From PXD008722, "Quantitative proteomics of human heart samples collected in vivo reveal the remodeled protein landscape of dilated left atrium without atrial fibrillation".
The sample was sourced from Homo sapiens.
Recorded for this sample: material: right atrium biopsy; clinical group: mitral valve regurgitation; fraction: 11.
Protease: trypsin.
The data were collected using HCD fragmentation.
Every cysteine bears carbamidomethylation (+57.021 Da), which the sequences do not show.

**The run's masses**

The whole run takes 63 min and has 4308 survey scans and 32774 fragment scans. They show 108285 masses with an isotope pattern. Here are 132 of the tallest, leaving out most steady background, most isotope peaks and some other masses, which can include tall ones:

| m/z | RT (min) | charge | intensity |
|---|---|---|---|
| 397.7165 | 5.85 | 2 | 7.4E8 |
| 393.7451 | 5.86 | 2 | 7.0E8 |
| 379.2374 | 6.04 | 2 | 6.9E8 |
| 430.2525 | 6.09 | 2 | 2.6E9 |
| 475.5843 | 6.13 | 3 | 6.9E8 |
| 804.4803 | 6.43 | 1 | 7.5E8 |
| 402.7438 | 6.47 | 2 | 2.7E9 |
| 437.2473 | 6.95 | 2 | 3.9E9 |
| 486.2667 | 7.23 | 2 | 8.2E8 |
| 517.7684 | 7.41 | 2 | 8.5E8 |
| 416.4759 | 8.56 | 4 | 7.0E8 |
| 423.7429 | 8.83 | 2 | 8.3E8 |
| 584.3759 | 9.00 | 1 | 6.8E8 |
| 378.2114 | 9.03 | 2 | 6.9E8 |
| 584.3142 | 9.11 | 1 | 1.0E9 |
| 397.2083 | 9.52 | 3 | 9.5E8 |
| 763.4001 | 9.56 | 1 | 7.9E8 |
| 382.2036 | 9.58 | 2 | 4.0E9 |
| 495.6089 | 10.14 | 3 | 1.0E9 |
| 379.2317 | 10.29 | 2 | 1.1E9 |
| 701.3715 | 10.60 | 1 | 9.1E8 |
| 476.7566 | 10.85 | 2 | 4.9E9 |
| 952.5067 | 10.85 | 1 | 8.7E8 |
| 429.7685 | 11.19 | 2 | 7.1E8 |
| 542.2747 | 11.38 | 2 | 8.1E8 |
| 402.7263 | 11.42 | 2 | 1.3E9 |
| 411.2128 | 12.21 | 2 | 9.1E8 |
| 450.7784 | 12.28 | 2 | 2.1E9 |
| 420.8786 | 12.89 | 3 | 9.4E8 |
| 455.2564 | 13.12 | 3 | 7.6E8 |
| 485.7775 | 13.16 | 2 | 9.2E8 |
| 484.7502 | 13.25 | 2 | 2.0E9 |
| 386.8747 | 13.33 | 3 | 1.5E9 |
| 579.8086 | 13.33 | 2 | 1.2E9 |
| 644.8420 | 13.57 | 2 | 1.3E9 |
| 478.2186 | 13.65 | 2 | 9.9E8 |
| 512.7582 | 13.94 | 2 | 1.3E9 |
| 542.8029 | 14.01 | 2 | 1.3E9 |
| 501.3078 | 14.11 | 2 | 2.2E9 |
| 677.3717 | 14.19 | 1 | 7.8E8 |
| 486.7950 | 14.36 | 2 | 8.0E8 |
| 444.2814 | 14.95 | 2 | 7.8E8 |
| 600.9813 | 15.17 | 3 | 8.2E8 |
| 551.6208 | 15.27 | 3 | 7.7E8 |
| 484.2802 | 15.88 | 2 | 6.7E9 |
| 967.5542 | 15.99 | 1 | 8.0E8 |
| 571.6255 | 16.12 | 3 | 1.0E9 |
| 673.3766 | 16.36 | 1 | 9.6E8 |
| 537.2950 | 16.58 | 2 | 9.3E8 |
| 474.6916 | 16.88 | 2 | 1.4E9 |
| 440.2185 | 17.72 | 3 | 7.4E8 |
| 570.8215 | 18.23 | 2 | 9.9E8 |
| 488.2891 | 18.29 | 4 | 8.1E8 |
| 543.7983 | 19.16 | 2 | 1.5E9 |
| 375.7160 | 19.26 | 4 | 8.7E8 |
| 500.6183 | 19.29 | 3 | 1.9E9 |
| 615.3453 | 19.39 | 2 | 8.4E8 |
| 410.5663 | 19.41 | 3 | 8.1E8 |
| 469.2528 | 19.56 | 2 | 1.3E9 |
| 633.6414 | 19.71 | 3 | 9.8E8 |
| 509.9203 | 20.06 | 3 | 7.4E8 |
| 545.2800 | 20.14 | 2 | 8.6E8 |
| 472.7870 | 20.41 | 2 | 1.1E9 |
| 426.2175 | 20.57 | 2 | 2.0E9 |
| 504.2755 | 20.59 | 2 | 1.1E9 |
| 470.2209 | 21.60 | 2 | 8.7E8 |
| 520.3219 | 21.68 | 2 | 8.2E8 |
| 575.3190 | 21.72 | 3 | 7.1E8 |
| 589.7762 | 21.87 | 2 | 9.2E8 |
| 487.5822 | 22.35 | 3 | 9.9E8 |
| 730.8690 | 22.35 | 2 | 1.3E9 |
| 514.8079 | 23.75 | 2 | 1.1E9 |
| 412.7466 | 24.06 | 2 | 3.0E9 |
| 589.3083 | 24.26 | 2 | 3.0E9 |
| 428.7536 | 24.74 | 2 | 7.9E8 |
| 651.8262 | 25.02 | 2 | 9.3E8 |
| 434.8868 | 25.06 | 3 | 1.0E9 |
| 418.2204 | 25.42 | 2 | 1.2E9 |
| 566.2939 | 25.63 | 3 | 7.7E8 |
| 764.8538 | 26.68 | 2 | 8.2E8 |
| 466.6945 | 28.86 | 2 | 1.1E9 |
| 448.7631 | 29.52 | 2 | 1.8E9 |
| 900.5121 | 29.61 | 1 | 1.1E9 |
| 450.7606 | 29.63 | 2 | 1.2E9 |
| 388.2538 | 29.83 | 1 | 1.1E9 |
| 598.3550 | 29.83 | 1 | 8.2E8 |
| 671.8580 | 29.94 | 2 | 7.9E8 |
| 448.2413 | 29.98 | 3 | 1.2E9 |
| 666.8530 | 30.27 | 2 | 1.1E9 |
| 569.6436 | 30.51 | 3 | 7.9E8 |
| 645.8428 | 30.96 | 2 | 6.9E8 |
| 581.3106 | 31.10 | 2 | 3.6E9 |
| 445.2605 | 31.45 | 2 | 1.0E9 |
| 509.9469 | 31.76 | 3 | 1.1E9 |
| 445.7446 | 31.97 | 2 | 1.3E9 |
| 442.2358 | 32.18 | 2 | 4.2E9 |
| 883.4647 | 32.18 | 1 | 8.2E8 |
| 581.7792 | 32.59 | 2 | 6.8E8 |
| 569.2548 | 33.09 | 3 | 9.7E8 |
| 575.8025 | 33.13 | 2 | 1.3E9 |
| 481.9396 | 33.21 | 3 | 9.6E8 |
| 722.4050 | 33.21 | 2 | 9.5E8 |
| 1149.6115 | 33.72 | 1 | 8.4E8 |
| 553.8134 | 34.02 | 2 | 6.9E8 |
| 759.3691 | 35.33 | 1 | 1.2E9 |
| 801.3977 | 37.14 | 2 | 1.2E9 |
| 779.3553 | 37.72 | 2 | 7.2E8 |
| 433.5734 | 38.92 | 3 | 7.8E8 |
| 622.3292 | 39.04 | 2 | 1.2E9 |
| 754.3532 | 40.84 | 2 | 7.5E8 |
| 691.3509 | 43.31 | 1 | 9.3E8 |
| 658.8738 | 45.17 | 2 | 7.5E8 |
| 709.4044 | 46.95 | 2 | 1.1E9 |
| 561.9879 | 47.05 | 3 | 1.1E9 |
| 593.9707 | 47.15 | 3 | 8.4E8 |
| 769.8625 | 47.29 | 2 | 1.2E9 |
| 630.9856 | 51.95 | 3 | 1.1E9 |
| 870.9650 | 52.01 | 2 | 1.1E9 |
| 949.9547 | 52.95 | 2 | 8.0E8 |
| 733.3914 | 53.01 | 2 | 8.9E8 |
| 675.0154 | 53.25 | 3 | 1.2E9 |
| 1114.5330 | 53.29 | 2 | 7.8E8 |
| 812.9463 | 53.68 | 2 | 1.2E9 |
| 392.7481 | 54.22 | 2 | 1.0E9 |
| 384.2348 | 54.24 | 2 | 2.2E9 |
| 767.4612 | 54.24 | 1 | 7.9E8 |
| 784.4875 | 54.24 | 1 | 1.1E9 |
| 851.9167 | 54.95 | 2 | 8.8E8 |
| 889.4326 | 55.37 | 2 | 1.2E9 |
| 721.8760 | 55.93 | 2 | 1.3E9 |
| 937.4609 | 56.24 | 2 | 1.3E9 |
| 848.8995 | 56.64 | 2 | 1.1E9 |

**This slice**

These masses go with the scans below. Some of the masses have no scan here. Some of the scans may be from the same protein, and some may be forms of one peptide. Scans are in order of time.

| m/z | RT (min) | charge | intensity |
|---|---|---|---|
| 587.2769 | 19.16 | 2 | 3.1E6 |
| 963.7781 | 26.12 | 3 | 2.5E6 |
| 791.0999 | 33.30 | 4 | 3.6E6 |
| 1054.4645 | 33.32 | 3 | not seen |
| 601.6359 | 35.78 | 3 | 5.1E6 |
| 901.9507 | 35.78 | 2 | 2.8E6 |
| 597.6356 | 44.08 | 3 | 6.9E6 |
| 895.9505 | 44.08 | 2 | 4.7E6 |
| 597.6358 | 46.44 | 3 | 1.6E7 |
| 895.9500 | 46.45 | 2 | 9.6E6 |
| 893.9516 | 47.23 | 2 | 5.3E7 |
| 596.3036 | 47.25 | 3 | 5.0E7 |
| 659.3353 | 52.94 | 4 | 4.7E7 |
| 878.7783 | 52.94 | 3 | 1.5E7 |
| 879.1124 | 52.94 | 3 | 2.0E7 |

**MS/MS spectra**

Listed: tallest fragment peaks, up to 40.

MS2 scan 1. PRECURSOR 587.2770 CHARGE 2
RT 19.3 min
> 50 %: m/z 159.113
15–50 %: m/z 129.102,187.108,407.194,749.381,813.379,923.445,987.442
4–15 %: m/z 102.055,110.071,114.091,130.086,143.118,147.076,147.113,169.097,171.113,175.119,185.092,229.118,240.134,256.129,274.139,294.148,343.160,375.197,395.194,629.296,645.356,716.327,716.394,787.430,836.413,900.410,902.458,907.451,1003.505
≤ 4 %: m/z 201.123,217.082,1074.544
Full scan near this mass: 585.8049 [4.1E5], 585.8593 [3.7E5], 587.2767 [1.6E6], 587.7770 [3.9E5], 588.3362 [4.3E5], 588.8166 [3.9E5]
Assignment: SVSSPSSFTM(+15.99)K
Probability correct: 99%
Fragment assignments: 129.10 y1-H2O, 130.09 y1-NH3, 147.11 y1, 159.11 a2, 169.10 b2-H2O, 185.09 int SP, 187.11 b2, 256.13 b3-H2O, 274.14 b3, 294.15 y2, 343.16 b4-H2O, 375.20 y7-CH4SO^2, 395.19 y3, 407.19 y7^2, 629.30 y5, 716.33 y6, 749.38 y7-CH4SO, 813.38 y7, 836.41 y8-CH4SO, 900.41 y8, 923.45 y9-CH4SO, 987.44 y9

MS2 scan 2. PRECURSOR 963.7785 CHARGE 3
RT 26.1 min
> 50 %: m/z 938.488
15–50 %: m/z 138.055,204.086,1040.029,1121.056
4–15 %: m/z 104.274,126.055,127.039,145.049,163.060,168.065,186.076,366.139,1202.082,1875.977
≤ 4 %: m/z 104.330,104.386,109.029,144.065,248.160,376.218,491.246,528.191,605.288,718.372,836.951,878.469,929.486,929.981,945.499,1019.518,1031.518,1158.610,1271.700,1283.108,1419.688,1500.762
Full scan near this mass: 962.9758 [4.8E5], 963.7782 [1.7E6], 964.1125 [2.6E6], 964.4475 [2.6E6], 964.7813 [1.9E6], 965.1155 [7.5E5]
Assignment: SARN(+1216.42)VTVNILNDQTK
Probability correct: 90%
Fragment assignments: 138.06 oxonium HexNAc fragment, 144.07 oxonium HexNAc fragment, 168.07 oxonium HexNAc-2H2O, 186.08 oxonium HexNAc-H2O, 204.09 oxonium HexNAc, 248.16 y2, 366.14 oxonium HexHexNAc, 376.22 y3, 491.25 y4, 528.19 oxonium Hex2HexNAc, 605.29 y5, 718.37 y6, 836.95 Y0^2, 945.50 y8, 1040.03 Y2^2, 1121.06 Y3^2, 1202.08 Y4^2, 1283.11 Y5^2, 1875.98 Y1

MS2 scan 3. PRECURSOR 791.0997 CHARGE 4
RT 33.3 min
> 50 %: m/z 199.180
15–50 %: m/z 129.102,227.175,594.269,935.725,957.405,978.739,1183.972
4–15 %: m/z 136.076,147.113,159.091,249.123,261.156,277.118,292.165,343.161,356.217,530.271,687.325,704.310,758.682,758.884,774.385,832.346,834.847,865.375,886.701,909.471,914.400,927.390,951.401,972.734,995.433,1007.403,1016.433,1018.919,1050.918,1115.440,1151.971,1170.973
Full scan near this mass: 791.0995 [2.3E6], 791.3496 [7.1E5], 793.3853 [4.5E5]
Assignment: LIEFYKHESCGQCTPCREGVDWM(+15.99)NK picked at isotope +1
Probability correct: 65%
Other possibilities: LIEFYKHESCGQCTPCREGVDW(+15.99)MNK picked at isotope +1 (35%)
Fragment assignments, taking the likeliest candidate: 129.10 y1-H2O, 136.08 immonium Y, 147.11 y1, 159.09 immonium W, 199.18 a2, 227.18 b2, 249.12 int EF-CO, 261.16 y2, 277.12 int EF, 292.17 int YK, 356.22 b3, 530.27 y4-CH4SO, 594.27 y4, 704.31 y11^2, 832.35 y20^3, 834.85 y13^2, 886.70 y21^3, 927.39 y15^2, 935.73 y22^3, 978.74 y23^3, 1007.40 y16^2, 1016.43 y24^3, 1018.92 y17-CH4SO^2, 1050.92 y17^2, 1115.44 y18^2, 1151.97 y19-CH4SO^2, 1183.97 y19^2

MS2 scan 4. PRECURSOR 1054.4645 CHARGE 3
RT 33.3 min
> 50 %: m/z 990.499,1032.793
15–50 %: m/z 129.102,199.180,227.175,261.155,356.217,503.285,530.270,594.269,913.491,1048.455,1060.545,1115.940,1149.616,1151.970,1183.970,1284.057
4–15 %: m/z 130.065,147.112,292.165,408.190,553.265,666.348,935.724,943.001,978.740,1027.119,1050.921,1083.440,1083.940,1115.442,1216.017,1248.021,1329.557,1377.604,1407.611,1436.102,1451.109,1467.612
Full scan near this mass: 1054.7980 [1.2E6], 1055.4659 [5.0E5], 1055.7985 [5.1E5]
Assignment: LIEFYKHESCGQCTPCREGVDWM(+15.99)NK picked at isotope +1
Probability correct: 90%
Other possibilities: LIEFYKHESCGQCTPCREGVDW(+15.99)MNK picked at isotope +1 (5%)
Fragment assignments, taking the likeliest candidate: 129.10 y1-H2O, 147.11 y1, 199.18 a2, 227.18 b2, 261.16 y2, 292.17 int YK, 356.22 b3, 408.19 y3, 503.29 b4, 530.27 y4-CH4SO, 553.27 int IEFY, 594.27 y4, 666.35 b5, 913.49 b7-H2O, 935.72 y22^3, 978.74 y23^3, 1032.79 precursor-CH4SO^3, 1048.46 precursor-NH3^3, 1050.92 y17^2, 1060.55 b8, 1083.44 y18-CH4SO^2, 1083.94 y18-CH4SO^2 13C, 1115.44 y18^2, 1115.94 y18^2 13C, 1151.97 y19-CH4SO^2, 1183.97 y19^2, 1216.02 y20-CH4SO^2, 1248.02 y20^2, 1284.06 b21^2, 1329.56 y21^2, 1407.61 y11, 1467.61 y23^2

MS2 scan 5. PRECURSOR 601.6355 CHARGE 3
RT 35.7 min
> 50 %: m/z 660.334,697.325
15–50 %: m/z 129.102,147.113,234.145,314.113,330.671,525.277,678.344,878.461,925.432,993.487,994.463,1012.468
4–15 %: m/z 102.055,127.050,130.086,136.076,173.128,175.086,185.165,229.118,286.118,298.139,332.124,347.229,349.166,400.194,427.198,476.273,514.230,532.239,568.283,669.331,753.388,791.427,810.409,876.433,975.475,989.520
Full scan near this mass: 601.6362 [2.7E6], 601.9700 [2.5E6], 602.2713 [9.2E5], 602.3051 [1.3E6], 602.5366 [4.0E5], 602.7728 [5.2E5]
Assignment: GDARPAEIDSLW(+15.99)EISK
Probability correct: 90%
Fragment assignments: 102.06 immonium E, 129.10 y1-H2O, 130.09 y1-NH3, 147.11 y1, 229.12 int ID, 234.15 y2, 298.14 int PAE, 314.11 int W(+15.99)E-H2O, 330.67 y5-H2O^2, 332.12 int W(+15.99)E, 347.23 y3, 349.17 b7^2, 400.19 b4, 476.27 y4, 532.24 int SLW(+15.99)E, 568.28 b6, 660.33 y5-H2O, 669.33 a7, 678.34 y5, 697.33 b7, 791.43 y6, 810.41 b8, 878.46 y7, 925.43 b9, 975.48 y8-H2O, 993.49 y8, 994.46 b10-H2O, 1012.47 b10

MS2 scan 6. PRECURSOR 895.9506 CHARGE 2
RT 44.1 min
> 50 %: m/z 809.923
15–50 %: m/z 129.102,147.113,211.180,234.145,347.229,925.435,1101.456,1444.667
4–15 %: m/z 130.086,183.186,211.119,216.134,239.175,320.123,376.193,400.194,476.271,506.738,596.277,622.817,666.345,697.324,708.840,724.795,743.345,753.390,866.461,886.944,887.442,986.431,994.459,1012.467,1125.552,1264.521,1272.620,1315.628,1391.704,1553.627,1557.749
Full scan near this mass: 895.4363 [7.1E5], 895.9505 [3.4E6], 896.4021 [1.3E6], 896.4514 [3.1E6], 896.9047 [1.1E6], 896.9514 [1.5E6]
Compared with scan 5, this peptide measures about 12.00 Da lighter. Shared peaks include scan 5's b4, b7, b9, b10, y1, y2, y3 and y4. Shifted by that mass: scan 5's y5 to 666.35, y7 to 866.46.
Assignment: GDARPAEIDSLW(+3.99)EISK
Probability correct: 90%
Fragment assignments: 129.10 y1-H2O, 130.09 y1-NH3, 147.11 y1, 216.13 y2-H2O, 234.15 y2, 320.12 int W(+3.99)E, 347.23 y3, 400.19 b4, 476.27 y4, 506.74 b10^2, 666.35 y5, 697.32 b7, 809.92 y14^2, 866.46 y7, 886.94 precursor-H2O^2, 887.44 precursor-NH3^2, 925.44 b9, 994.46 b10-H2O, 1012.47 b10, 1125.55 b11, 1315.63 b12, 1391.70 y12, 1444.67 b13, 1557.75 b14

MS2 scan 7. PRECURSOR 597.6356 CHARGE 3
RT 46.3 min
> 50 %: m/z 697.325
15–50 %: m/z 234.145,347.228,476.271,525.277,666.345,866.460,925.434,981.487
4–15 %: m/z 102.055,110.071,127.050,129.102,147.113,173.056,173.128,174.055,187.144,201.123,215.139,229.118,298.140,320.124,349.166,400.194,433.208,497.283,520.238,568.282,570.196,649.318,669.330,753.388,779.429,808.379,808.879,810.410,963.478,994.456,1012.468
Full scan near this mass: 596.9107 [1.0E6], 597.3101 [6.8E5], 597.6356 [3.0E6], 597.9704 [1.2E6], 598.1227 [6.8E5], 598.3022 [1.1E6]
Same neutral mass as scan 6, in a different charge state, but 2 min later. Recurring here: that scan's b9, b10, y1, y2, y3, y4, y5 and y7.
Assignment: GDARPAEIDSLW(+3.99)EISK
Probability correct: 90%
Fragment assignments: 102.06 immonium E, 129.10 y1-H2O, 147.11 y1, 173.06 b2, 173.13 int SL-CO, 201.12 int SL, 229.12 int ID, 234.15 y2, 298.14 int PAE, 320.12 int W(+3.99)E, 347.23 y3, 349.17 b7^2, 400.19 b4, 433.21 int LW(+3.99)E, 476.27 y4, 520.24 int SLW(+3.99)E, 568.28 b6, 649.32 y5-NH3, 666.35 y5, 669.33 a7, 697.33 b7, 779.43 y6, 810.41 b8, 866.46 y7, 925.43 b9, 963.48 y8-H2O, 981.49 y8, 994.46 b10-H2O, 1012.47 b10

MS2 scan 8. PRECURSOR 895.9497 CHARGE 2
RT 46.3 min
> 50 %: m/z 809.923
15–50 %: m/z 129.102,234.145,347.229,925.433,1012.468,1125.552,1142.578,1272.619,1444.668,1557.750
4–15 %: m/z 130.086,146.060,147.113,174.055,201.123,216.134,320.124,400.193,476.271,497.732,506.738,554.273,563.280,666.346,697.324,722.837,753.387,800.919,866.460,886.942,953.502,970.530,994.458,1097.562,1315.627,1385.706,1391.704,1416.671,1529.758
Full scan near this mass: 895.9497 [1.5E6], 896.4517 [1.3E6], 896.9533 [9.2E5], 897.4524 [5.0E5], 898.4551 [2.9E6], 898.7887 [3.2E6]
Same neutral mass as scan 7, in a different charge state and at about the same time. Recurring here: scan 7's b9, b10, y1, y2, y3, y4, y5 and y7.
Assignment: GDARPAEIDSLW(+3.99)EISK
Probability correct: 90%
Fragment assignments: 129.10 y1-H2O, 130.09 y1-NH3, 147.11 y1, 201.12 int SL, 216.13 y2-H2O, 234.15 y2, 320.12 int W(+3.99)E, 347.23 y3, 400.19 b4, 476.27 y4, 497.73 b10-H2O^2, 506.74 b10^2, 554.27 b11-H2O^2, 563.28 b11^2, 666.35 y5, 697.32 b7, 722.84 b13^2, 800.92 y14-H2O^2, 809.92 y14^2, 866.46 y7, 886.94 precursor-H2O^2, 925.43 b9, 994.46 b10-H2O, 1012.47 b10, 1097.56 a11, 1125.55 b11, 1315.63 b12, 1391.70 y12, 1416.67 a13, 1444.67 b13, 1529.76 a14, 1557.75 b14

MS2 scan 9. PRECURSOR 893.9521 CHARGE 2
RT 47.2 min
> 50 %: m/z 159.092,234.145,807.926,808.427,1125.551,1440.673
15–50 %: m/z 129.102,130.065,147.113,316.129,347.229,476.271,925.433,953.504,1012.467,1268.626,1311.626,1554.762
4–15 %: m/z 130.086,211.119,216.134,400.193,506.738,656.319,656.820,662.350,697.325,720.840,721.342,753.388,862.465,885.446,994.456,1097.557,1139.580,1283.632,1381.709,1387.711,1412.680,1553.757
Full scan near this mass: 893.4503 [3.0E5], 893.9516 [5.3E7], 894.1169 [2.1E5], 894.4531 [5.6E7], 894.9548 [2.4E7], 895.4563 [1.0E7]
Against scan 8, the neutral mass is about 4.00 Da lighter. Recurring here: scan 8's b9, b10, b10^2, b11, y1, y2, y3 and y4. Moved by the same mass, divided by the ion's charge: scan 8's b12 to 1311.63, b13 to 1440.67, b13^2 to 720.84, b14 to 1553.76, y5 to 662.35.
Assignment: GDARPAEIDSLWEISK
Probability correct: 99%
Fragment assignments: 129.10 y1-H2O, 130.09 y1-NH3, 147.11 y1, 159.09 immonium W, 216.13 y2-H2O, 234.15 y2, 316.13 int WE, 347.23 y3, 400.19 b4, 476.27 y4, 506.74 b10^2, 656.32 b12^2, 656.82 b12^2 13C, 662.35 y5, 697.33 b7, 720.84 b13^2, 721.34 b13^2 13C, 807.93 y14^2, 808.43 y14^2 13C, 862.47 y7, 885.45 precursor-NH3^2, 925.43 b9, 994.46 b10-H2O, 1012.47 b10, 1097.56 a11, 1125.55 b11, 1283.63 a12, 1311.63 b12, 1387.71 y12, 1412.68 a13, 1440.67 b13, 1553.76 b14, 1554.76 b14 13C

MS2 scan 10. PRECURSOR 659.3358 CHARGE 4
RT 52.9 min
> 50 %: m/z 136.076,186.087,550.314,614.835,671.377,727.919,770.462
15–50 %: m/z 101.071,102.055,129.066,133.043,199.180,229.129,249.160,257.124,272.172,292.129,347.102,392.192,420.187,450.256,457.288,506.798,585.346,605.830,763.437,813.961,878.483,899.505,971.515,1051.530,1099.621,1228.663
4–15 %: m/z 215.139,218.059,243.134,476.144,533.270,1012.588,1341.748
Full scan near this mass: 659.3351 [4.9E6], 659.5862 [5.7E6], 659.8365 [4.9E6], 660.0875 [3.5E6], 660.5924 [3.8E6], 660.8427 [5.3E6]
Assignment: GAGAYICGEETALIESIEGKQGKPR
Probability correct: 99%
Fragment assignments: 101.07 a2, 102.06 immonium E, 129.07 b2, 133.04 immonium C(cam), 136.08 immonium Y, 186.09 b3, 215.14 int IE-CO, 218.06 int CG, 229.13 a4, 243.13 int IE, 257.12 b4, 272.17 y2, 292.13 int GAY, 347.10 int CGE, 392.19 a5, 420.19 b5, 450.26 y8^2, 457.29 y4, 476.14 int CGEE, 506.80 y9^2, 533.27 b6, 550.31 y10^2, 585.35 y5, 605.83 y11-H2O^2, 614.84 y11^2, 671.38 y12^2, 727.92 y13^2, 763.44 y14^2, 770.46 y7, 813.96 y15^2, 878.48 y16^2, 899.51 y8, 971.52 y18^2, 1012.59 y9, 1051.53 y19^2, 1099.62 y10, 1228.66 y11, 1341.75 y12

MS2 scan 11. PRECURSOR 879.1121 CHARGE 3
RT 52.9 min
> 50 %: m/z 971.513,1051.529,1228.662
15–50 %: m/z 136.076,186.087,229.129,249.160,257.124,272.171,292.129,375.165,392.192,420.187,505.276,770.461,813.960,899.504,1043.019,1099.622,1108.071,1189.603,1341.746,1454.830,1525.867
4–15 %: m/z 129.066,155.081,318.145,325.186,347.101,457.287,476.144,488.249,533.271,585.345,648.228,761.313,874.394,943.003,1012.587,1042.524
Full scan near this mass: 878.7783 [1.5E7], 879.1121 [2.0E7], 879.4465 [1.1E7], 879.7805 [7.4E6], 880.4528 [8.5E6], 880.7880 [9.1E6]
Assignment: GAGAYICGEETALIESIEGKQGKPR picked at isotope +1
Probability correct: 99%
Fragment assignments: 129.07 b2, 136.08 immonium Y, 186.09 b3, 229.13 a4, 257.12 b4, 272.17 y2, 292.13 int GAY, 347.10 int CGE, 392.19 a5, 420.19 b5, 457.29 y4, 476.14 int CGEE, 505.28 a6, 533.27 b6, 585.35 y5, 770.46 y7, 813.96 y15^2, 899.50 y8, 943.00 y17^2, 971.51 y18^2, 1012.59 y9, 1042.52 y19-H2O^2, 1043.02 y19-NH3^2, 1051.53 y19^2, 1099.62 y10, 1108.07 y20^2, 1189.60 y21^2, 1228.66 y11, 1341.75 y12, 1454.83 y13, 1525.87 y14

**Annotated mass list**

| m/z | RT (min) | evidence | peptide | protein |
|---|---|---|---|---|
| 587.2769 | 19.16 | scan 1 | SVSSPSSFTM(+15.99)K | PTPRM |
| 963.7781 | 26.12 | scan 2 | SARN(+1216.42)VTVNILNDQTK | SGCD |
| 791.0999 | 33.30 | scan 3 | LIEFYKHESCGQCTPCREGVDWM(+15.99)NK picked at isotope +1 (site uncertain) | NDUFV1 |
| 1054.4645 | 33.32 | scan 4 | LIEFYKHESCGQCTPCREGVDWM(+15.99)NK picked at isotope +1 (site uncertain) | NDUFV1 |
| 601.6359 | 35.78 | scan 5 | GDARPAEIDSLW(+15.99)EISK | NDUFV1 |
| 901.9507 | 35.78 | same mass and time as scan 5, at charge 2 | GDARPAEIDSLW(+15.99)EISK | NDUFV1 |
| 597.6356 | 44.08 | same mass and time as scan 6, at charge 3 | GDARPAEIDSLW(+3.99)EISK | NDUFV1 |
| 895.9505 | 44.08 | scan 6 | GDARPAEIDSLW(+3.99)EISK | NDUFV1 |
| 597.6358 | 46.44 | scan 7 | GDARPAEIDSLW(+3.99)EISK | NDUFV1 |
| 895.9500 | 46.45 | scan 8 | GDARPAEIDSLW(+3.99)EISK | NDUFV1 |
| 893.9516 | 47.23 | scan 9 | GDARPAEIDSLWEISK | NDUFV1 |
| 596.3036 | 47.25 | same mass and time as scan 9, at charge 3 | GDARPAEIDSLWEISK | NDUFV1 |
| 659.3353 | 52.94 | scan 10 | GAGAYICGEETALIESIEGKQGKPR | NDUFV1 |
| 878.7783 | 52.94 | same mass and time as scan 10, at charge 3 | GAGAYICGEETALIESIEGKQGKPR | NDUFV1 |
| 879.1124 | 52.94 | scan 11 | GAGAYICGEETALIESIEGKQGKPR picked at isotope +1 | NDUFV1 |

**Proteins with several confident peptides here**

- Scans 3, 4, 5, 6, 7, 8, 9, 10 and 11: 3 peptides of NADH dehydrogenase [ubiquinone] flavoprotein 1, mitochondrial (NDUFV1, P49821). These scans cover residues 200-224, 370-394 and 402-417 of its 464 residues.